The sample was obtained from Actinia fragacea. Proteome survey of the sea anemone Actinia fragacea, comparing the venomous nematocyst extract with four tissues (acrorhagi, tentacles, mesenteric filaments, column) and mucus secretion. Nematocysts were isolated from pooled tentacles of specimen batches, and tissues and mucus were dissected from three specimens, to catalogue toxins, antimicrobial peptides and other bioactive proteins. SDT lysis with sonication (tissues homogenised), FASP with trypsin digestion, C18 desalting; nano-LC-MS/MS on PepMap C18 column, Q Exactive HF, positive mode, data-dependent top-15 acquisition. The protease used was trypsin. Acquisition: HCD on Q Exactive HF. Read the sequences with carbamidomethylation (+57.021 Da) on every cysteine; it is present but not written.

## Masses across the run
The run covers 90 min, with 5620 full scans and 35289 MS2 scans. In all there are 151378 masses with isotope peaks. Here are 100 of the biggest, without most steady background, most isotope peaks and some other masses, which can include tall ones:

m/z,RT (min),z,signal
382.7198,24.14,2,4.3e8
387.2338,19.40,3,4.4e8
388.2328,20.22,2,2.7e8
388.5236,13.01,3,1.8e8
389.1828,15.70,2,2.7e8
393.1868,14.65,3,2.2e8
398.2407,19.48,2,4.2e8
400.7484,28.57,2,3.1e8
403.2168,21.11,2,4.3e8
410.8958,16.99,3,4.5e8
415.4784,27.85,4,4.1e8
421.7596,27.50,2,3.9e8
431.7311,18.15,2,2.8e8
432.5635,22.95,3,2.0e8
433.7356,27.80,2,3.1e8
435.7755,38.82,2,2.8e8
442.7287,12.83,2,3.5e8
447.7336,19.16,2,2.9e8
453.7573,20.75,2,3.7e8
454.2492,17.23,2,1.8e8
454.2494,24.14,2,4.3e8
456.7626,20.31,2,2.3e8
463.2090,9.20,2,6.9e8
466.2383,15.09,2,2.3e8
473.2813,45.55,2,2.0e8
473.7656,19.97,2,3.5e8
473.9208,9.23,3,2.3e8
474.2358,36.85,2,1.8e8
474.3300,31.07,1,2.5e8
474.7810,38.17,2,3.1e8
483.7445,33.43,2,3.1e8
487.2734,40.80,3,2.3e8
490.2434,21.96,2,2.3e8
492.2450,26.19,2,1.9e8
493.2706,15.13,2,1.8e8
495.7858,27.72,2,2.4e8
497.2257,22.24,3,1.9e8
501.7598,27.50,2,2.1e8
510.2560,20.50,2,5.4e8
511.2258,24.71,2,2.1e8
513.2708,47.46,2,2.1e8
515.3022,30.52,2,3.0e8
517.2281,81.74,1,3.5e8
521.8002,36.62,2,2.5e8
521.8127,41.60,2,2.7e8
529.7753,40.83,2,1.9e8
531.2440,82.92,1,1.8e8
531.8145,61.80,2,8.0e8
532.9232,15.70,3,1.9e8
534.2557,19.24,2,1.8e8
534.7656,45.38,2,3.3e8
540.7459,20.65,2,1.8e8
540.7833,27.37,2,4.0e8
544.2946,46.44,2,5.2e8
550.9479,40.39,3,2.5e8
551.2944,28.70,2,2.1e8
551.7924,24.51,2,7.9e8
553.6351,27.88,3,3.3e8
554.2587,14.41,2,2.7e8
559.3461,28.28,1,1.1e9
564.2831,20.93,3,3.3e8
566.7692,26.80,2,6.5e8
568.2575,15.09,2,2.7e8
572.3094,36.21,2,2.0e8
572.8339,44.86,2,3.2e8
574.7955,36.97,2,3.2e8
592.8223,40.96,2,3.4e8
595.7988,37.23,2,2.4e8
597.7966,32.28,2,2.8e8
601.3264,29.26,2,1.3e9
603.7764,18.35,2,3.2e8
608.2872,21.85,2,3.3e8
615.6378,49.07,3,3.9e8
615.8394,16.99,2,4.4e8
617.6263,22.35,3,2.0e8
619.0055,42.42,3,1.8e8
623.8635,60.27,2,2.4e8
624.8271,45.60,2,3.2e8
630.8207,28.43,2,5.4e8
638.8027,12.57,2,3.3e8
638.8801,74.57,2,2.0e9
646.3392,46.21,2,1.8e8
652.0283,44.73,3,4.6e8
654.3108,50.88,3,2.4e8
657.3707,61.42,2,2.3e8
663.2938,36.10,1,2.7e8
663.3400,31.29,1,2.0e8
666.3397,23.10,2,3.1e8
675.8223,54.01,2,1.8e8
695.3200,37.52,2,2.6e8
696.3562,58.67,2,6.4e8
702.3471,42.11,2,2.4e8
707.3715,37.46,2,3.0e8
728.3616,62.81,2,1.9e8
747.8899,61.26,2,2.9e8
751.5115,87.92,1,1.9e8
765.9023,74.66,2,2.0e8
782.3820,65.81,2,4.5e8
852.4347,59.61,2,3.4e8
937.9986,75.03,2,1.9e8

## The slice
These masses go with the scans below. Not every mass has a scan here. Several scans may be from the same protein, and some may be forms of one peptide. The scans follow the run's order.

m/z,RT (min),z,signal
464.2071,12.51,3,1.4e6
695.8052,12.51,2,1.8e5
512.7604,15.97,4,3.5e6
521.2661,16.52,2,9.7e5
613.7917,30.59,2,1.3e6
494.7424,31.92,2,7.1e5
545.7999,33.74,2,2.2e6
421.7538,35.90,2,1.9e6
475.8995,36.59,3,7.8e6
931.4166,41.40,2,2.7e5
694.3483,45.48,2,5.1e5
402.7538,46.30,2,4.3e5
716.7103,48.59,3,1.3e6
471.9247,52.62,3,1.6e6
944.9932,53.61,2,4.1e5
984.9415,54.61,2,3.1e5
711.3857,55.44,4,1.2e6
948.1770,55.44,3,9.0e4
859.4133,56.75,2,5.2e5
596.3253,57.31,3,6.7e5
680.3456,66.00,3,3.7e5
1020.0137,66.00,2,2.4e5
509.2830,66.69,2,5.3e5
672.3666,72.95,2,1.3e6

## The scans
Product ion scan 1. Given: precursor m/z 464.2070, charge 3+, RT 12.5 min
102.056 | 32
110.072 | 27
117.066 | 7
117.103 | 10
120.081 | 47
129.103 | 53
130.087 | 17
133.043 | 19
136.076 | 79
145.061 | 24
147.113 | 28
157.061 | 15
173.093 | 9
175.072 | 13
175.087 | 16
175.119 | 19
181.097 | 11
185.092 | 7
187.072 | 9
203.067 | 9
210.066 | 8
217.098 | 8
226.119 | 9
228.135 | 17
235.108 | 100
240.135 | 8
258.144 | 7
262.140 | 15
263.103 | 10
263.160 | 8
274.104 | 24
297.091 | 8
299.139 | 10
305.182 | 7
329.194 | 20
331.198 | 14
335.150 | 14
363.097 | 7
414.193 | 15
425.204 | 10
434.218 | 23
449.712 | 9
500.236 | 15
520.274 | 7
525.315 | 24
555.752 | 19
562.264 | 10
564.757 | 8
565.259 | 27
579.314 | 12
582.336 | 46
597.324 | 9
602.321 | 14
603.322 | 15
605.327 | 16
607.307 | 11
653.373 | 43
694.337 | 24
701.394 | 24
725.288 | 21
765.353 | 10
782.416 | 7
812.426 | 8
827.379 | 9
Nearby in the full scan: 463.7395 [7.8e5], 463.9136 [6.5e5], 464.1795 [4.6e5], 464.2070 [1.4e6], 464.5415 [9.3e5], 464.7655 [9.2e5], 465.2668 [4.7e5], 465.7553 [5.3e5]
Marked peaks:
mz,ion
102.056,imm(E)
110.072,imm(H)
120.081,imm(F)
129.103,y1-H2O
130.087,y1-NH3
136.076,imm(Y)
147.113,y1
235.108,a2
262.140,y2
263.103,b2
414.193,y6^2+
425.204,y3
449.712,y7^2+
500.236,y8^2+
555.752,y9-H2O^2+
562.264,y4
564.757,y9^2+
827.379,y6
Best match: DFETAHQHYDK (almost certain)
From: Stress-induced-phosphoprotein 1 (LOC116296946, A0A6P8I070, Actinia tenebrosa)
Looks chimeric with: EKEPLVSSTNTGK (3+), giving b2 258.144, y3 305.182, y5 520.274, b5 597.324, y6 607.307, y7 694.337

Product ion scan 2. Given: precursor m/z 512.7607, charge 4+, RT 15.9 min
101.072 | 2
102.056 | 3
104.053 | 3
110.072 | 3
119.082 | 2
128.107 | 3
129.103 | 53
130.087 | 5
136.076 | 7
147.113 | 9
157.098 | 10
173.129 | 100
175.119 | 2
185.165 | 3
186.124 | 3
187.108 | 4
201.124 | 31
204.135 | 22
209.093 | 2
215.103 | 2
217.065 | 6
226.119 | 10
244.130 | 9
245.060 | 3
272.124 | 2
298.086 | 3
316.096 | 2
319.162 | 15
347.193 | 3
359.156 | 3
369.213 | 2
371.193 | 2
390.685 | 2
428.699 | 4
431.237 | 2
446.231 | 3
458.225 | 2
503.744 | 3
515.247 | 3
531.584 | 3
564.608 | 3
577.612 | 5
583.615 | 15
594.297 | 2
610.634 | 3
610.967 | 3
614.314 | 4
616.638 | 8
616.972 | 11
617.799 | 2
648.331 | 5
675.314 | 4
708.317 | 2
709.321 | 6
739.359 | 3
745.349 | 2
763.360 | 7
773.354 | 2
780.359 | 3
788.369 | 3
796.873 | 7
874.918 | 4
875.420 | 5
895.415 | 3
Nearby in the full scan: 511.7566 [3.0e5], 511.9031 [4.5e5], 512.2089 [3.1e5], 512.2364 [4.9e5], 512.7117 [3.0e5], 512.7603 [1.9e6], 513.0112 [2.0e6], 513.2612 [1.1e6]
Marked peaks: none
Best match: none found

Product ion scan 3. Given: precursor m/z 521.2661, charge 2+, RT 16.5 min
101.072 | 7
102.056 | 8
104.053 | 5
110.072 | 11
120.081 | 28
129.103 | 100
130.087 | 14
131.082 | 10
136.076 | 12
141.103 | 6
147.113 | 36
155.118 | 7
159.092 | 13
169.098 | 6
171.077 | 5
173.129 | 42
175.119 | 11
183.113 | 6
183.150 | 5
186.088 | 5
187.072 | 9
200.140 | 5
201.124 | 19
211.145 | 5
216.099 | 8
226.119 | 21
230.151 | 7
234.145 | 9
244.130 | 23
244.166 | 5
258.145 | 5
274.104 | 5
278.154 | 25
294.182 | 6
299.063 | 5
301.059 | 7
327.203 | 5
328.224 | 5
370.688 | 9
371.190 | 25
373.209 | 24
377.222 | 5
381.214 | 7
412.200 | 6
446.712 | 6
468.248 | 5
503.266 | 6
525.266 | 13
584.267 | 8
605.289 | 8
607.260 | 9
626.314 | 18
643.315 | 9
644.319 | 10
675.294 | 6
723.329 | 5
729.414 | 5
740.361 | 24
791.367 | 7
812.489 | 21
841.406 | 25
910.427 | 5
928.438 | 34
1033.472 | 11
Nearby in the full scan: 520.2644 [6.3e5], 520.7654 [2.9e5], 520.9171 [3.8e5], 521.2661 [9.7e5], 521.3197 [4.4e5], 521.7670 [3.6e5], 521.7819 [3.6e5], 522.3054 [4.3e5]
Marked peaks:
mz,ion
120.081,imm(F)
129.103,y1-H2O
130.087,y1-NH3
147.113,y1
173.129,a2
183.113,b2-H2O
201.124,b2
294.182,y2
381.214,y3
412.200,y8-H2O^2+
468.248,y4
525.266,y5
626.314,y6
723.329,y7-NH3
740.361,y7
841.406,y8
910.427,y9-H2O
928.438,y9
Best match: LSTNTGSSFK (almost certain)
From: Uncharacterized protein LOC116293578 (LOC116293578, A0A6P8HWC7, Actinia tenebrosa)

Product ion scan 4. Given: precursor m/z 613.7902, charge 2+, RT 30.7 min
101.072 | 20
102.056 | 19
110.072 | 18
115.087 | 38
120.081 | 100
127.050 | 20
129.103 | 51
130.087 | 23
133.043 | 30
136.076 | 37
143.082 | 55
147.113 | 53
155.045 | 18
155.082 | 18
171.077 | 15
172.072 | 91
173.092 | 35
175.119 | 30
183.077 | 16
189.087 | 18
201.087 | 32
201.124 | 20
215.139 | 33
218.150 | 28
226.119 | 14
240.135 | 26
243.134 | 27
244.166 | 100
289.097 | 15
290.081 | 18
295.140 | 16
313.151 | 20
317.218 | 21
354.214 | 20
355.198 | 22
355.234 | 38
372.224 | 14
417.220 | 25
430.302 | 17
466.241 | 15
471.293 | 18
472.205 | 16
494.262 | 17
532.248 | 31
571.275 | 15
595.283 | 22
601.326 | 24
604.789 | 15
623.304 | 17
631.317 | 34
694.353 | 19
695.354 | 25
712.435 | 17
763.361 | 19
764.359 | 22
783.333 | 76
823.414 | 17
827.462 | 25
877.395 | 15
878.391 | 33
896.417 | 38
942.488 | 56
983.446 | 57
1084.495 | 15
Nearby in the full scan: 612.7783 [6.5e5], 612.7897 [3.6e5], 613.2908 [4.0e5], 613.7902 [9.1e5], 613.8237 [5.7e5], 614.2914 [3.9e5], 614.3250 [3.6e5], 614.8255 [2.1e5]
Marked peaks:
mz,ion
102.056,imm(E)
115.087,a2
120.081,imm(F)
129.103,y1-H2O
130.087,y1-NH3
133.043,imm(C(cam))
143.082,b2
147.113,y1
201.124,y2-NH3
218.150,y2
226.119,b3-H2O
313.151,b4-H2O
494.262,y4
604.789,p-H2O^2+
623.304,y5
783.333,y6
896.417,y7
983.446,y8
1084.495,y9
Best match: AATSICEFEAK (almost certain)
From: Glutathione peroxidase (LOC116303299, A0A6P8IP98, Actinia tenebrosa)

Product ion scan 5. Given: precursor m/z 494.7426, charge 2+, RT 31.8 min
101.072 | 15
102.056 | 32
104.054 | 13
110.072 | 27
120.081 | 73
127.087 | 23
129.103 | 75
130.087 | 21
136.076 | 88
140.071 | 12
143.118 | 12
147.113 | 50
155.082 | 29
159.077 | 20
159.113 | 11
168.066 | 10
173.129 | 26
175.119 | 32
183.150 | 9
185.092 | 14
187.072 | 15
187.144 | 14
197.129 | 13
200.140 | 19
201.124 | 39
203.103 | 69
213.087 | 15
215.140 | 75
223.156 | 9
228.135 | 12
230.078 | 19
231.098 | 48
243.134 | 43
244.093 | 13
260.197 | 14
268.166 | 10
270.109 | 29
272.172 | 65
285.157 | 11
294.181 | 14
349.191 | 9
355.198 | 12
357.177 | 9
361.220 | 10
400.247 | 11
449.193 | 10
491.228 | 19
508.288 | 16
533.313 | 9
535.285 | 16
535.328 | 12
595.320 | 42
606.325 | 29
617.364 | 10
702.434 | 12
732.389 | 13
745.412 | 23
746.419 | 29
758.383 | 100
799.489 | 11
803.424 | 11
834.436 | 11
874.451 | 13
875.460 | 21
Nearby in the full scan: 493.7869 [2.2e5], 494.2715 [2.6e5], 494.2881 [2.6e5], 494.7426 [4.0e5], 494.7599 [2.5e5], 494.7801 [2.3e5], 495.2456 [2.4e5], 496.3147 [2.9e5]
Marked peaks:
mz,ion
102.056,imm(E)
120.081,imm(F)
136.076,imm(Y)
175.119,y1
203.103,a2
213.087,b2-H2O
231.098,b2
361.220,y3
508.288,y4
595.320,y5
758.383,y6
Best match: TEYSFSVR (almost certain)
From: Uncharacterized protein LOC116293578 (LOC116293578, A0A6P8HWC7, Actinia tenebrosa)

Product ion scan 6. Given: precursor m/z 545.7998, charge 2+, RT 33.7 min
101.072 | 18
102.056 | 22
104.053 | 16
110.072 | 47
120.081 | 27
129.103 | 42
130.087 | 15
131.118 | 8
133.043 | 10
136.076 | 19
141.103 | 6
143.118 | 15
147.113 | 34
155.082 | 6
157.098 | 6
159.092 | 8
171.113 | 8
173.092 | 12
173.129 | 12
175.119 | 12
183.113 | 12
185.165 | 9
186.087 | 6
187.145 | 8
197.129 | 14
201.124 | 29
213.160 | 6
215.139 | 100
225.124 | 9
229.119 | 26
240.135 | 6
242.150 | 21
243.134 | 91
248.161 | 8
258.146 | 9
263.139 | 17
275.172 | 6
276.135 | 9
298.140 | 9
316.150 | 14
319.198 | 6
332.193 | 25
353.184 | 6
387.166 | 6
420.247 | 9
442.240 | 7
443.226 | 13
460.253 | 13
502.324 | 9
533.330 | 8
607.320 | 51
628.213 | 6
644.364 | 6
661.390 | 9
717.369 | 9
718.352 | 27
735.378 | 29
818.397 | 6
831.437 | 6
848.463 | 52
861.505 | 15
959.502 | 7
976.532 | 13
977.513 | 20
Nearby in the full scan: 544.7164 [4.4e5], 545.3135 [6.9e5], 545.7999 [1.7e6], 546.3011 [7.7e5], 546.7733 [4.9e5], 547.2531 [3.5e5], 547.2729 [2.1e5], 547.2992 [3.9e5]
Marked peaks:
mz,ion
101.072,imm(Q)
102.056,imm(E)
120.081,imm(F)
129.103,y1-H2O
130.087,y1-NH3
147.113,y1
186.087,QG internal
215.139,a2
225.124,b2-H2O
242.150,IQ internal
243.134,b2
258.146,y2-NH3
275.172,y2
276.135,QF internal
332.193,y3
442.240,y4-H2O
443.226,y4-NH3
460.253,y4
607.320,y5
718.352,y6-NH3
735.378,y6
831.437,y7-NH3
848.463,y7
959.502,y8-H2O
977.513,y8
Best match: LEIQFQGQK (almost certain)
From: Uncharacterized protein LOC116293578 (LOC116293578, A0A6P8HWC7, Actinia tenebrosa)

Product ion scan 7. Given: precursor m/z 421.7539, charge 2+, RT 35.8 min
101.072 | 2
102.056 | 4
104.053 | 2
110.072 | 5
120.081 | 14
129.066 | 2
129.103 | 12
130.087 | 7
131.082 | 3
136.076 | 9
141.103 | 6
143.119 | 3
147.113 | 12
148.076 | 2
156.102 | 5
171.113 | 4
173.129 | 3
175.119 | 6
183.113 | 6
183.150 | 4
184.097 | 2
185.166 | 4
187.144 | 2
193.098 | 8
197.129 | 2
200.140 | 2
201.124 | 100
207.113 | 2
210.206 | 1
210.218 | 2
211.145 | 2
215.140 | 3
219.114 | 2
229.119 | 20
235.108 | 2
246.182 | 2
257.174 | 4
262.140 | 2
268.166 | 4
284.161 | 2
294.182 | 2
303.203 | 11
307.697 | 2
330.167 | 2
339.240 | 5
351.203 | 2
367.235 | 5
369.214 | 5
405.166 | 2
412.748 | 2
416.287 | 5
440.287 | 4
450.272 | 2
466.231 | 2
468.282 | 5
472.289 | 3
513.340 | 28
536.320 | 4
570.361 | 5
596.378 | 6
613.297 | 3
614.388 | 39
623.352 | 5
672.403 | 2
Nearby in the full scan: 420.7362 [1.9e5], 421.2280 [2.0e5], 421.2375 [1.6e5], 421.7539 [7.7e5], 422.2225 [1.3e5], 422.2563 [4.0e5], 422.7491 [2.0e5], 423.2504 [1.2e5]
Marked peaks:
mz,ion
129.103,y1-H2O
130.087,y1-NH3
143.119,LG-CO internal
147.113,y1
171.113,LG internal
183.150,PL-CO internal
187.144,IT-CO internal
197.129,IT-H2O internal
201.124,a2
211.145,PL internal
215.140,IT internal
229.119,b2
246.182,y2
257.174,y5^2+
268.166,PLG internal
303.203,y3
307.697,y6^2+
330.167,b3
367.235,PLGV internal
369.214,TPLG internal
412.748,p-H2O^2+
416.287,y4
513.340,y5
596.378,y6-H2O
614.388,y6
Best match: DITPLGVK (almost certain)
From: Uncharacterized protein LOC116293578 (LOC116293578, A0A6P8HWC7, Actinia tenebrosa)

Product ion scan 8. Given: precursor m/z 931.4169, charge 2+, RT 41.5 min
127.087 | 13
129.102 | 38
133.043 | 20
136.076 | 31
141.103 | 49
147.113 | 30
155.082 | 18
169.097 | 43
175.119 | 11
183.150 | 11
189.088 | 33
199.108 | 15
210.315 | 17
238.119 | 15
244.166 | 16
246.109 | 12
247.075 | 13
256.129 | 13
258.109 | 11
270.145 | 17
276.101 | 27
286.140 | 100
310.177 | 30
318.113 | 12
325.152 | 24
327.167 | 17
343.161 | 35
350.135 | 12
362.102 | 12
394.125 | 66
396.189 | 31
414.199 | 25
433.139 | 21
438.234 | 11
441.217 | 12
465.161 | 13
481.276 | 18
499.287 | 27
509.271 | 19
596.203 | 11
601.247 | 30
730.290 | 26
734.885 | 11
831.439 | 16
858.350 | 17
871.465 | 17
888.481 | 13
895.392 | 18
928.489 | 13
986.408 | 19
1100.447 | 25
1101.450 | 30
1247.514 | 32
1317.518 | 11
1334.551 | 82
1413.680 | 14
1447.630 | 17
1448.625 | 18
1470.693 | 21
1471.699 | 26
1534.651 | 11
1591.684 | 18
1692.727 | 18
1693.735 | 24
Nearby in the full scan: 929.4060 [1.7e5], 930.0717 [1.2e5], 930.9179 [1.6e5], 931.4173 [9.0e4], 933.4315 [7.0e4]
Marked peaks: none
Best match: no confident match

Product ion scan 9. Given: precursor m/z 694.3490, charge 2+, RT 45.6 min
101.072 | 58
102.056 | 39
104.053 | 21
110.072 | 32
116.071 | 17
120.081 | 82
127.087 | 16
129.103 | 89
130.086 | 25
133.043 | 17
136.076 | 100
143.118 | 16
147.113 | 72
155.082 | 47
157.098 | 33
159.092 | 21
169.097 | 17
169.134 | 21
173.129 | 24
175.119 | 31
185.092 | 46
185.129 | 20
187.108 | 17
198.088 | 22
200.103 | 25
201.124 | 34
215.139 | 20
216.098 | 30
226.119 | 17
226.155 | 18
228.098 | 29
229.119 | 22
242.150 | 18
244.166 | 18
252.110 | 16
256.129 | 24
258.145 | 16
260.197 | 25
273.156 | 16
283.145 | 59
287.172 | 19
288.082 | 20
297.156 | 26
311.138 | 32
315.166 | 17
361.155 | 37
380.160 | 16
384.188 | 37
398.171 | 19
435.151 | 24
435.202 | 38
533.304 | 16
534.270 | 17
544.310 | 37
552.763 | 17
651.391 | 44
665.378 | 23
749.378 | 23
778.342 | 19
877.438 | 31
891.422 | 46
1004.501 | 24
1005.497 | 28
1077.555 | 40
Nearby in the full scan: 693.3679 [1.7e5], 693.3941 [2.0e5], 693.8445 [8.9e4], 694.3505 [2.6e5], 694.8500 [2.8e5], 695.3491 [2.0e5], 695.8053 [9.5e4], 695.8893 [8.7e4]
Marked peaks:
mz,ion
101.072,imm(Q)
102.056,imm(E)
129.103,y1-H2O
130.086,y1-NH3
133.043,imm(C(cam))
147.113,y1
157.098,a2
185.092,b2
256.129,b3
258.145,y2-NH3
297.156,PAQ internal
384.188,b4
435.202,y3
534.270,y4
778.342,y6
891.422,y7
1004.501,y8
1005.497,y8 isotope
Best match: SPAQILEDVCQK (almost certain)
From: APOBEC1 complementation factor-like isoform X1 (LOC116308677, A0A6P8J4N6, Actinia tenebrosa)

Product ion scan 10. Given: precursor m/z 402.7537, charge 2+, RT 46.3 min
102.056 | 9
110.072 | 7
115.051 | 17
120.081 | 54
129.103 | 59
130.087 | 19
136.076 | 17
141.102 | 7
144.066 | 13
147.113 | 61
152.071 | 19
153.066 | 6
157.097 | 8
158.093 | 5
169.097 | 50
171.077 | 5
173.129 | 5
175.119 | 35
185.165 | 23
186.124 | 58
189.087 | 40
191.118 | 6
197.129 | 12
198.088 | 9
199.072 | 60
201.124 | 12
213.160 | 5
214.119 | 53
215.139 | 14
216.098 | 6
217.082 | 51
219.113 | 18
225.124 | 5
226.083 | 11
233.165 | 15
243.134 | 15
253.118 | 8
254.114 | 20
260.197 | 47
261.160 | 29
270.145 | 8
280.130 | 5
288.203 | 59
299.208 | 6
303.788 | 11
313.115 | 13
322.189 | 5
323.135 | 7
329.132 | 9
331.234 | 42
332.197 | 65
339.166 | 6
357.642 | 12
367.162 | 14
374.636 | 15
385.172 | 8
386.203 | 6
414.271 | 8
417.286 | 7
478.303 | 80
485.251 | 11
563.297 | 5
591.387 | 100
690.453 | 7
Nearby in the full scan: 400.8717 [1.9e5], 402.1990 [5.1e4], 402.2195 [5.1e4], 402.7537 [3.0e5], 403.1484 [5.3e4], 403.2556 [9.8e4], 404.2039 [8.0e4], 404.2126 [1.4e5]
Marked peaks:
mz,ion
115.051,b2
120.081,imm(F)
129.103,y1-H2O
130.087,y1-NH3
147.113,y1
186.124,a3
214.119,b3
260.197,y2
331.234,y3
332.197,LFA internal
478.303,y4
591.387,y5
690.453,y6
Best match: GGVLFALK (almost certain)
From: Stress-induced-phosphoprotein 1 (LOC116296946, A0A6P8I070, Actinia tenebrosa)

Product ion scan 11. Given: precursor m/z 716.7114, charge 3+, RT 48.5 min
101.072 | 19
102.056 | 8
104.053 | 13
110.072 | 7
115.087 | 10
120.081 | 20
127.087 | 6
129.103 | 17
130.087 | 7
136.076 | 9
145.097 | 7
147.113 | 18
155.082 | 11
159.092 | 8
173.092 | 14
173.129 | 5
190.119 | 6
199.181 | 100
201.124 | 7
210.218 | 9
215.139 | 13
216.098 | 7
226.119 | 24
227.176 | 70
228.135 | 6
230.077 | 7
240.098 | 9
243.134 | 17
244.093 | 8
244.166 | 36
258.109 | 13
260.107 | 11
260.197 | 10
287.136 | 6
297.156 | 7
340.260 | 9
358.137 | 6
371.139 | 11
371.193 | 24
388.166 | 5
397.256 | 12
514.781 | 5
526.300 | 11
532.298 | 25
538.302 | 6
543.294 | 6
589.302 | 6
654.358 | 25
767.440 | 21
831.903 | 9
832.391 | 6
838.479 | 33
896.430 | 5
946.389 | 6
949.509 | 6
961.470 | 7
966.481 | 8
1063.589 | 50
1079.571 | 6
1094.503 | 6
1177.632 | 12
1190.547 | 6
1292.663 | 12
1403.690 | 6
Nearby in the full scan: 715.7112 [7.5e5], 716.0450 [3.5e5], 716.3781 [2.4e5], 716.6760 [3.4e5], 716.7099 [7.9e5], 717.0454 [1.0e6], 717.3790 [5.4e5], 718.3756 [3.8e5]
Marked peaks:
mz,ion
101.072,imm(Q)
102.056,imm(E)
104.053,imm(M)
110.072,imm(H)
129.103,y1-H2O
130.087,y1-NH3
147.113,y1
199.181,a2
215.139,IE-CO internal
216.098,QD-CO internal
226.119,PQ internal
227.176,b2
230.077,DN internal
240.098,EQ-H2O internal
243.134,IE internal
244.093,QD internal
258.109,EQ internal
260.107,QM internal
260.197,y2
297.156,PQA internal
340.260,b3
358.137,QDN internal
371.193,IEQ internal
388.166,QMQ internal
397.256,y3
526.300,y4
532.298,y9^2+
538.302,PQAIQ internal
654.358,y5
767.440,y6
831.903,y14-NH3^2+
838.479,y7
949.509,y8-NH3
961.470,y16^2+
1063.589,y9
1177.632,y10
1292.663,y11
1403.690,y12-NH3
Best match: IIIEQMQDNPQAIQEHLK (almost certain)
From: Stress-induced-phosphoprotein 1 (LOC116296946, A0A6P8I070, Actinia tenebrosa)

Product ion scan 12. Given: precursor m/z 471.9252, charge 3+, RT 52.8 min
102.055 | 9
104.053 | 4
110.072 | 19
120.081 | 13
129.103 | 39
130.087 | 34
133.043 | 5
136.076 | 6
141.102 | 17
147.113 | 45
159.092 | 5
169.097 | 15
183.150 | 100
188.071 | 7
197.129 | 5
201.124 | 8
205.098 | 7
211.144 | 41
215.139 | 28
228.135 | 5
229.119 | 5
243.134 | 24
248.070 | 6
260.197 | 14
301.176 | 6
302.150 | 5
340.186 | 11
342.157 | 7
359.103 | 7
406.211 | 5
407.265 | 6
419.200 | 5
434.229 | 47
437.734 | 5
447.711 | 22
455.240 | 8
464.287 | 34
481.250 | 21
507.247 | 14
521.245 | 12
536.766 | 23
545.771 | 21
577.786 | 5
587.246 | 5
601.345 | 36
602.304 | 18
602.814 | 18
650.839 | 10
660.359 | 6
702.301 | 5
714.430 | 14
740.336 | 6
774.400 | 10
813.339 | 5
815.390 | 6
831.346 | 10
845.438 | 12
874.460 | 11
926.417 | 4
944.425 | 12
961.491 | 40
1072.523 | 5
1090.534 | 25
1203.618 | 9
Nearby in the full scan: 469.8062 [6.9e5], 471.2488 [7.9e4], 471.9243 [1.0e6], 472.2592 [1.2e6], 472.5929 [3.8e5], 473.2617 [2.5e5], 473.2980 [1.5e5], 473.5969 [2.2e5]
Marked peaks:
mz,ion
102.055,imm(E)
110.072,imm(H)
120.081,imm(F)
129.103,y1-H2O
130.087,y1-NH3
133.043,imm(C(cam))
147.113,y1
183.150,a2
205.098,GF internal
211.144,b2
215.139,LE-CO internal
243.134,LE internal
248.070,SC internal
260.197,y2
301.176,y5^2+
340.186,PLE internal
342.157,HGF internal
407.265,y3
434.229,y11^3+
437.734,y7^2+
455.240,IHGF internal
464.287,y4
481.250,y8^2+
536.766,y9-H2O^2+
545.771,y9^2+
577.786,b10^2+
587.246,PLESC internal
601.345,y5
650.839,y11^2+
714.430,y6
874.460,y7
961.491,y8
1072.523,y9-H2O
1090.534,y9
1203.618,y10
Best match: LPLESCIHGFLK (almost certain)
From: SPARC-like (LOC116297971, A0A6P8IBH4, Actinia tenebrosa)

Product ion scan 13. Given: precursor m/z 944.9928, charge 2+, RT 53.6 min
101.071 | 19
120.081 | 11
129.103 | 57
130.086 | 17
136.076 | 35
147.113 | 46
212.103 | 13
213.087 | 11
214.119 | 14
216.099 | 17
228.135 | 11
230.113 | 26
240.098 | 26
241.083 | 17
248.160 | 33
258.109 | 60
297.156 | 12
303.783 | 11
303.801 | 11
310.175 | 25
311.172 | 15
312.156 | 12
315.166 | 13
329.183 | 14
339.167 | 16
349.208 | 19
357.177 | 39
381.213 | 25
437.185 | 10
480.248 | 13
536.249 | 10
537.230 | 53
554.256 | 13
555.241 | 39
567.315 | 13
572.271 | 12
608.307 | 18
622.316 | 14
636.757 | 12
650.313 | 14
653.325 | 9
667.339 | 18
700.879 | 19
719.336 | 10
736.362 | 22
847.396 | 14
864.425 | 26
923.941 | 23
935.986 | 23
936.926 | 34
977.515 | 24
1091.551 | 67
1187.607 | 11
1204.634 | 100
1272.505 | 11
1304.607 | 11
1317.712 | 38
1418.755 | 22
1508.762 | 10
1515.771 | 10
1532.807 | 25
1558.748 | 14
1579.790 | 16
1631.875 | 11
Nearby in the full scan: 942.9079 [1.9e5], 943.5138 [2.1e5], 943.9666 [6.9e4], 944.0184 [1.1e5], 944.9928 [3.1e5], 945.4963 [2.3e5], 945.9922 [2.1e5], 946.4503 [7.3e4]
Marked peaks:
mz,ion
101.071,a1
129.103,y1-H2O
130.086,y1-NH3
147.113,y1
214.119,VN internal
216.099,NT internal
228.135,IN internal
230.113,a2
240.098,b2-H2O
241.083,b2-NH3
248.160,y2
258.109,b2
297.156,VNT-H2O internal
315.166,VNT internal
329.183,a3
339.167,b3-H2O
349.208,y3
357.177,b3
480.248,y4
554.256,b5-H2O
555.241,b5-NH3
572.271,b5
608.307,y5
667.339,b6-H2O
700.879,y12-H2O^2+
719.336,y6-NH3
736.362,y6
847.396,y7-NH3
864.425,y7
935.986,p-H2O^2+
977.515,y8
1091.551,y9
1187.607,y10-NH3
1204.634,y10
1317.712,y11
1418.755,y12
1515.771,y13-NH3
1532.807,y13
1631.875,y14
Best match: QEVNTIINLQQQMTTK (almost certain)
From: Protein ERGIC-53-like (LOC116302416, A0A6P8ILB3, Actinia tenebrosa)

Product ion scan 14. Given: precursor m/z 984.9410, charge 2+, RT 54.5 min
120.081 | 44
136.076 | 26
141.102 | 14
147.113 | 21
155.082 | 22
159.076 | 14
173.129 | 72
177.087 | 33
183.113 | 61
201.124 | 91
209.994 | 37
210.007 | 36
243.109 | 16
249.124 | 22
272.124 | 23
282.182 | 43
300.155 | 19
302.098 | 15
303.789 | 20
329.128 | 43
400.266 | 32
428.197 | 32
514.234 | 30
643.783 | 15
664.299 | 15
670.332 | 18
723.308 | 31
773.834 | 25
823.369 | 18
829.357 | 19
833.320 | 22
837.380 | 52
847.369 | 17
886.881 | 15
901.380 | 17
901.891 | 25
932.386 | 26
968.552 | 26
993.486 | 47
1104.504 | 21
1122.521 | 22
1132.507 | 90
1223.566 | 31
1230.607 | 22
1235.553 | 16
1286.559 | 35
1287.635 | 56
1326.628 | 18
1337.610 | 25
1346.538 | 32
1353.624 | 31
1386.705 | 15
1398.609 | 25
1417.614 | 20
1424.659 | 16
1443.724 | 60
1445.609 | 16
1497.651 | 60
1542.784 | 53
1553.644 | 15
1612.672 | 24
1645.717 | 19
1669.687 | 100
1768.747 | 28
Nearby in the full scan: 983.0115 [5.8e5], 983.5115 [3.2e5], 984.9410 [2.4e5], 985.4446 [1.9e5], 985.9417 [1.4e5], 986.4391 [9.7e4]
Marked peaks: none
Best match: none found

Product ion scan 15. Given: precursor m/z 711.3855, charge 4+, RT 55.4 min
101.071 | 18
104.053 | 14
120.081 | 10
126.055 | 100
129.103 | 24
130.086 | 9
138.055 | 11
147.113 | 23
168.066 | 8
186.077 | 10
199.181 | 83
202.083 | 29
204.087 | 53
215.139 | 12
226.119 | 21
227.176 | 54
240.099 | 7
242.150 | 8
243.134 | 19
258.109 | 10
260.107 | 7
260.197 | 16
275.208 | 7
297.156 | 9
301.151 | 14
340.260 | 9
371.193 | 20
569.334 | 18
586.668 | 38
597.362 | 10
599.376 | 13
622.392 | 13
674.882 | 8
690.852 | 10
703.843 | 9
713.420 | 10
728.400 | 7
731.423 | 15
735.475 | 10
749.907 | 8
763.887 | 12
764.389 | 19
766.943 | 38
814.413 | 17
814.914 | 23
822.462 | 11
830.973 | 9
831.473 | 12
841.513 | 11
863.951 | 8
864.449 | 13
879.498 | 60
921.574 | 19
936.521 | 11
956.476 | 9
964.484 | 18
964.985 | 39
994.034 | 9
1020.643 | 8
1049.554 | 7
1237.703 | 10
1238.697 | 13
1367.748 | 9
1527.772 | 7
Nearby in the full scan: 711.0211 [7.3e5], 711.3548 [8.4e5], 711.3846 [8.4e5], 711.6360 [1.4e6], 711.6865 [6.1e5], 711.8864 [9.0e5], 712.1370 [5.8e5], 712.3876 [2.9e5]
Relative to scan 11, this peptide measures about 694.40 Da heavier. Recurring here: that scan's b2, b3, y1 and y2. Shifted by that mass, divided by the ion's charge: that scan's y9^2+ to 879.498 (y15^2+ here).
Marked peaks:
mz,ion
101.071,imm(Q)
104.053,imm(M)
129.103,y1-H2O
130.086,y1-NH3
147.113,y1
199.181,a2
227.176,b2
260.197,y2
297.156,PQA internal
340.260,b3
371.193,IEQ internal
586.668,y15^3+
597.362,b5
599.376,y5
674.882,y11^2+
713.420,y6
728.400,b6
731.423,y12^2+
766.943,y13^2+
822.462,y14-NH3^2+
830.973,y14^2+
831.473,y14^2+ isotope
841.513,y7
879.498,y15^2+
936.521,y16^2+
994.034,y17^2+
1049.554,y18-NH3^2+
Best match: IIIEQMQDNPQAIQEHLKNPEILK (almost certain)
From: Stress-induced-phosphoprotein 1 (LOC116296946, A0A6P8I070, Actinia tenebrosa)

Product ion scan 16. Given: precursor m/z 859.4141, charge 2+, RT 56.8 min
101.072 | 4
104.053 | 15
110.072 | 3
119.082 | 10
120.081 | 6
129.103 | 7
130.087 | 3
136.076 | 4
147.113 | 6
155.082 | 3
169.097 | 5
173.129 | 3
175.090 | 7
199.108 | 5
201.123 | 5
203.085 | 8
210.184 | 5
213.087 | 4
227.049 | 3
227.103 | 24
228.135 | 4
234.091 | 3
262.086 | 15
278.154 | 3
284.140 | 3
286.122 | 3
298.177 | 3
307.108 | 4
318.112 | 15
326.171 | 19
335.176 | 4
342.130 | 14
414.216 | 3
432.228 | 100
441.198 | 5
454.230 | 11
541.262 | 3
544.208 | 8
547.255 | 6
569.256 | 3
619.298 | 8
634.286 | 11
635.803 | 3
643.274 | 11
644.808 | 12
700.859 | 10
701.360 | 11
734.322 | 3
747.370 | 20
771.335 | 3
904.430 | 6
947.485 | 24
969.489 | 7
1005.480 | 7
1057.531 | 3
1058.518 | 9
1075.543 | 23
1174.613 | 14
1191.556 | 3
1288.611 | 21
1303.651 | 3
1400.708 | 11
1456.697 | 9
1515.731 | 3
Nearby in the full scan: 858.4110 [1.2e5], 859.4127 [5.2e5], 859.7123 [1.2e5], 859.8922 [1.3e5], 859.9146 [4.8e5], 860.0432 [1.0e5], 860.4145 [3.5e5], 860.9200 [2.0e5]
Marked peaks:
mz,ion
101.072,imm(Q)
104.053,imm(M)
129.103,y1-H2O
130.087,y1-NH3
147.113,y1
155.082,PG internal
173.129,SI-CO internal
175.090,a2
199.108,PE-CO internal
201.123,SI internal
203.085,b2
213.087,DP internal
227.103,PE internal
228.135,VQ internal
278.154,y2
286.122,PGM internal
318.112,b3
326.171,PEV internal
335.176,y3
342.130,DPE internal
414.216,y4-H2O
432.228,y4
441.198,DPEV internal
454.230,PEVQ internal
541.262,PEVQS internal
544.208,b5
547.255,y5
634.286,y6
643.274,b6
700.859,y13^2+
701.360,y13^2+ isotope
747.370,y7
771.335,b7
947.485,y9
1057.531,y10-H2O
1058.518,y10-NH3
1075.543,y10
1174.613,y11
1303.651,y12
1400.708,y13
1515.731,y14
Best match: MADPEVQSILSDPGMK (almost certain)
From: Stress-induced-phosphoprotein 1 (LOC116296946, A0A6P8I070, Actinia tenebrosa)

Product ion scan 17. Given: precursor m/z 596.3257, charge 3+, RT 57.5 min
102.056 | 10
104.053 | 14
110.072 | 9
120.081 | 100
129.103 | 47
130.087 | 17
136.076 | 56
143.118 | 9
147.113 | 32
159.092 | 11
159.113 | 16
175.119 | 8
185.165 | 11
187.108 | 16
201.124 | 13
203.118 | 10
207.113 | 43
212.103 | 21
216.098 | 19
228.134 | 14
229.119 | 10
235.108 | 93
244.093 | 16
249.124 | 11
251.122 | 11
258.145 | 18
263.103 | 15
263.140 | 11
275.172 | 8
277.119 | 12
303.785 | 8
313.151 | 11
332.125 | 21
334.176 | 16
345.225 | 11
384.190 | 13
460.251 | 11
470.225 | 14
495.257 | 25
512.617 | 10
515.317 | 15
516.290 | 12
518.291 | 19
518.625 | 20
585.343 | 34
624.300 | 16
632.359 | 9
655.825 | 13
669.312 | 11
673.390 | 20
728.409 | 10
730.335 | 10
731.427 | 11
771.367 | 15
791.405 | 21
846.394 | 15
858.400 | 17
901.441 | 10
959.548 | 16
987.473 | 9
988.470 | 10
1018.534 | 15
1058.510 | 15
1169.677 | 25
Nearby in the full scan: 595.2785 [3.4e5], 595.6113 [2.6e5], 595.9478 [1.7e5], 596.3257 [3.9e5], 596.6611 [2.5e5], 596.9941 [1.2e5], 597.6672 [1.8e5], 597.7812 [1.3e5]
Marked peaks:
mz,ion
102.056,imm(E)
129.103,y1-H2O
130.087,y1-NH3
136.076,imm(Y)
147.113,y1
207.113,a2
235.108,b2
258.145,y2-H2O
313.151,PNT internal
384.190,APNT internal
518.291,y14^3+
518.625,y14^3+ isotope
585.343,y10^2+
632.359,y5
728.409,y13^2+
731.427,y6
959.548,y8
1169.677,y10
Best match: YAPNTAPLDIVKDIEK (highly likely)
From: Glutathione peroxidase (LOC116303299, A0A6P8IP98, Actinia tenebrosa)

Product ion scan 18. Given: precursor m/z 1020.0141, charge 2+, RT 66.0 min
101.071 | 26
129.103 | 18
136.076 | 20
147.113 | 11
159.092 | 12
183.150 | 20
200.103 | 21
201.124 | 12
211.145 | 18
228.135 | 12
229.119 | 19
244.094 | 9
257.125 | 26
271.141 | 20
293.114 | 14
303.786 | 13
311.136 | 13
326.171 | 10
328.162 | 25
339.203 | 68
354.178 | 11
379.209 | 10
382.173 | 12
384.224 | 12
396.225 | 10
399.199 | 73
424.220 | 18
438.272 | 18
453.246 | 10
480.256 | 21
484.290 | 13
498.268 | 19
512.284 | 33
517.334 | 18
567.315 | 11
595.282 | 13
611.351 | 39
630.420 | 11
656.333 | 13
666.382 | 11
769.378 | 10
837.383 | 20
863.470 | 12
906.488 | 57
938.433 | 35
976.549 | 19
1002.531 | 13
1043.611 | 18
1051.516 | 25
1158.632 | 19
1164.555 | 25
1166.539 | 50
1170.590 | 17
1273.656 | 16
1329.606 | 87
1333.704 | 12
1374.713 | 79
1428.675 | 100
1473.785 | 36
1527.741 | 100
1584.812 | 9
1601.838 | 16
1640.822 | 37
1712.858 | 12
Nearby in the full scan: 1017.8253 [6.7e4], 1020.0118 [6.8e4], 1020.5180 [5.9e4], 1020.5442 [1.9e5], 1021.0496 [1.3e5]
Marked peaks:
mz,ion
101.071,a2
136.076,imm(Y)
200.103,AQ internal
201.124,DI-CO internal
229.119,DI internal
244.094,QD internal
257.125,b3
271.141,AQA internal
311.136,b4-NH3
328.162,b4
379.209,y3
382.173,b5-NH3
384.224,QAAI internal
399.199,b5
480.256,y4
484.290,a6
512.284,b6
595.282,y5
611.351,b7
837.383,y7
938.433,y8
1051.516,y9
1166.539,y10
1329.606,y11
1428.675,y12
1527.741,y13
1640.822,y14
Best match: GAQAAIVVYDITNQDTFGR (almost certain)
From: small monomeric GTPase (LOC116296690, A0A6P8HYX7, Actinia tenebrosa)

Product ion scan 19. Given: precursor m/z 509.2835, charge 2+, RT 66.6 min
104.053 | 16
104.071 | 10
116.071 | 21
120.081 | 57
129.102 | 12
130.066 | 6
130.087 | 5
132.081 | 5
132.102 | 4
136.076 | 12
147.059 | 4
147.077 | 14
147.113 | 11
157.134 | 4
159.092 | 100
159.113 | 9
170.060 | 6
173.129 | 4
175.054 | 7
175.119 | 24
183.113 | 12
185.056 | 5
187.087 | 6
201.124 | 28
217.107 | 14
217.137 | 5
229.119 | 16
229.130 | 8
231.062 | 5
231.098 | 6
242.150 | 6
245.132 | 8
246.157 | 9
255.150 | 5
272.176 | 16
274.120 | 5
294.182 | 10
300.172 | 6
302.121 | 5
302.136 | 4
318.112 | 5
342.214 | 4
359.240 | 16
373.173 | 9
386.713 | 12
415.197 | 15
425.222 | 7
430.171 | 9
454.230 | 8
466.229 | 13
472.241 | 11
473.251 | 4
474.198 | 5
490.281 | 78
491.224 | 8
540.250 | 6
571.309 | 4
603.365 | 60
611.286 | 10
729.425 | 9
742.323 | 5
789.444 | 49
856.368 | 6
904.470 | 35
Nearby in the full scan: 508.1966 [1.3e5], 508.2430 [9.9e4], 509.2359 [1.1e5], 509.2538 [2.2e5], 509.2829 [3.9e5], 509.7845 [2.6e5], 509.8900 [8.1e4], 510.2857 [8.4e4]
Marked peaks:
mz,ion
104.053,imm(M)
159.092,imm(W)
175.119,y1
201.124,a2
217.137,LM-CO internal
229.119,b2
229.130,y2-NH3
245.132,LM internal
246.157,y2
272.176,WL-CO internal
300.172,WL internal
342.214,y3-NH3
359.240,y3
386.713,y6-NH3^2+
415.197,b3
473.251,y4-NH3
490.281,y4
603.365,y5
789.444,y6
904.470,y7
Best match: LDWLMIAR (almost certain)
From: SPARC-like (LOC116297971, A0A6P8IBH4, Actinia tenebrosa)

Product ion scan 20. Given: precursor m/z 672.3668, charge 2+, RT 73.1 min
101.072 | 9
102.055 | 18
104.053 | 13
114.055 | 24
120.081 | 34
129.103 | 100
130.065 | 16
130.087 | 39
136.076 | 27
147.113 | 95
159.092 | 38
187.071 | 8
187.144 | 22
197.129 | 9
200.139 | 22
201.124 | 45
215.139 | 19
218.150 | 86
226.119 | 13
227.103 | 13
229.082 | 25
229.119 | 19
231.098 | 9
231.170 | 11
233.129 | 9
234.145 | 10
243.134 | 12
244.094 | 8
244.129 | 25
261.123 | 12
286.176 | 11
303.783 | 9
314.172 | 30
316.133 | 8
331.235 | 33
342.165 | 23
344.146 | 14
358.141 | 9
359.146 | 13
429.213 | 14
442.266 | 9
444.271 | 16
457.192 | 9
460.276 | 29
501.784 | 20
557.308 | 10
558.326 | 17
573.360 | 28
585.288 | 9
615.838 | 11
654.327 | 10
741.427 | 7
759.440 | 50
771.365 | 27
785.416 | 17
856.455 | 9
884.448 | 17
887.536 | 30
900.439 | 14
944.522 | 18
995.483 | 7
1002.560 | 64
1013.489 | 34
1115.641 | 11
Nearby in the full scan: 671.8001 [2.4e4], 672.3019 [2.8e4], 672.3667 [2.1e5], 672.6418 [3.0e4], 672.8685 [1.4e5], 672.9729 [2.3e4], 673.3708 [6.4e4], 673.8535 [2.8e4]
Marked peaks:
mz,ion
102.055,imm(E)
114.055,b1
129.103,y1-H2O
130.087,y1-NH3
147.113,y1
159.092,imm(W)
200.139,y2-H2O
201.124,y2-NH3
215.139,IE-CO internal
218.150,y2
229.082,b2
229.119,DI internal
243.134,IE internal
244.129,DK internal
314.172,a3
331.235,y3
342.165,b3
344.146,DID internal
429.213,WIE internal
442.266,y4-H2O
444.271,y7^2+
457.192,b4
460.276,y4
501.784,y8^2+
557.308,KWIE internal
558.326,y9^2+
573.360,y5
585.288,b5
615.838,y10^2+
741.427,y6-H2O
759.440,y6
771.365,b6
856.455,a7
884.448,b7
887.536,y7
995.483,b8-H2O
1002.560,y8
1013.489,b8
1115.641,y9
Best match: [+42.0106]-ADIDKWIEIAK (almost certain)
From: Serine/threonine-protein phosphatase (LOC116289723, A0A6P8HAA7, Actinia tenebrosa)

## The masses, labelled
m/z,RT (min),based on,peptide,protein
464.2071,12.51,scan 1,DFETAHQHYDK,Stress-induced-phosphoprotein 1 (A0A6P8I070)
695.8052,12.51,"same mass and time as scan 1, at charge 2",DFETAHQHYDK,Stress-induced-phosphoprotein 1 (A0A6P8I070)
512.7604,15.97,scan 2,unassigned,-
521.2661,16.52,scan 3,LSTNTGSSFK,Uncharacterized protein LOC116293578 (A0A6P8HWC7)
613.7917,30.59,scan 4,AATSICEFEAK,Glutathione peroxidase (A0A6P8IP98)
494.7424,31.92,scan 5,TEYSFSVR,Uncharacterized protein LOC116293578 (A0A6P8HWC7)
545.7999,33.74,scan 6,LEIQFQGQK,Uncharacterized protein LOC116293578 (A0A6P8HWC7)
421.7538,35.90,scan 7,DITPLGVK,Uncharacterized protein LOC116293578 (A0A6P8HWC7)
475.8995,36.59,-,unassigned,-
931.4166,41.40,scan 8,unassigned,-
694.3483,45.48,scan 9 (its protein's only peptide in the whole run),SPAQILEDVCQK,APOBEC1 complementation factor-like isoform X1 (A0A6P8J4N6) (rests on one peptide)
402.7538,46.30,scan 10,GGVLFALK,Stress-induced-phosphoprotein 1 (A0A6P8I070)
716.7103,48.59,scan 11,IIIEQMQDNPQAIQEHLK,Stress-induced-phosphoprotein 1 (A0A6P8I070)
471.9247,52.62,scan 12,LPLESCIHGFLK,SPARC-like (A0A6P8IBH4)
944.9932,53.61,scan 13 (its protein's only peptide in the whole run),QEVNTIINLQQQMTTK,Protein ERGIC-53-like (A0A6P8ILB3) (rests on one peptide)
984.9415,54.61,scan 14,unassigned,-
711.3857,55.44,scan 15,IIIEQMQDNPQAIQEHLKNPEILK,Stress-induced-phosphoprotein 1 (A0A6P8I070)
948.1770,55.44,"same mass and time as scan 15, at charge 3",IIIEQMQDNPQAIQEHLKNPEILK,Stress-induced-phosphoprotein 1 (A0A6P8I070)
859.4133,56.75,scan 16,MADPEVQSILSDPGMK,Stress-induced-phosphoprotein 1 (A0A6P8I070)
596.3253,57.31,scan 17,YAPNTAPLDIVKDIEK,Glutathione peroxidase (A0A6P8IP98)
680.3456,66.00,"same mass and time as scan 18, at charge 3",GAQAAIVVYDITNQDTFGR,small monomeric GTPase (A0A6P8HYX7)
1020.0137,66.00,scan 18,GAQAAIVVYDITNQDTFGR,small monomeric GTPase (A0A6P8HYX7)
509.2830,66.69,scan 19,LDWLMIAR,SPARC-like (A0A6P8IBH4)
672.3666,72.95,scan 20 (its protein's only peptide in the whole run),[+42.0106]-ADIDKWIEIAK,Serine/threonine-protein phosphatase (A0A6P8HAA7) (rests on one peptide)

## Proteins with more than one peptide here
- Scans 1, 10, 11, 15 and 16: 5 peptides of Stress-induced-phosphoprotein 1 (LOC116296946, A0A6P8I070, Actinia tenebrosa). These scans cover residues 250-260, 445-452 and 499-538 of its 552 residues.
- Scans 3, 5, 6 and 7: 4 peptides of Uncharacterized protein LOC116293578 (LOC116293578, A0A6P8HWC7, Actinia tenebrosa). These scans cover residues 218-227, 915-922, 1371-1378 and 1407-1415 of its 1623 residues.
- Scans 4 and 17: 2 peptides of Glutathione peroxidase (LOC116303299, A0A6P8IP98, Actinia tenebrosa). These scans cover residues 49-59 and 190-205 of its 209 residues.
- Scans 12 and 19: 2 peptides of SPARC-like (LOC116297971, A0A6P8IBH4, Actinia tenebrosa). These scans cover residues 120-127 and 181-192 of its 225 residues.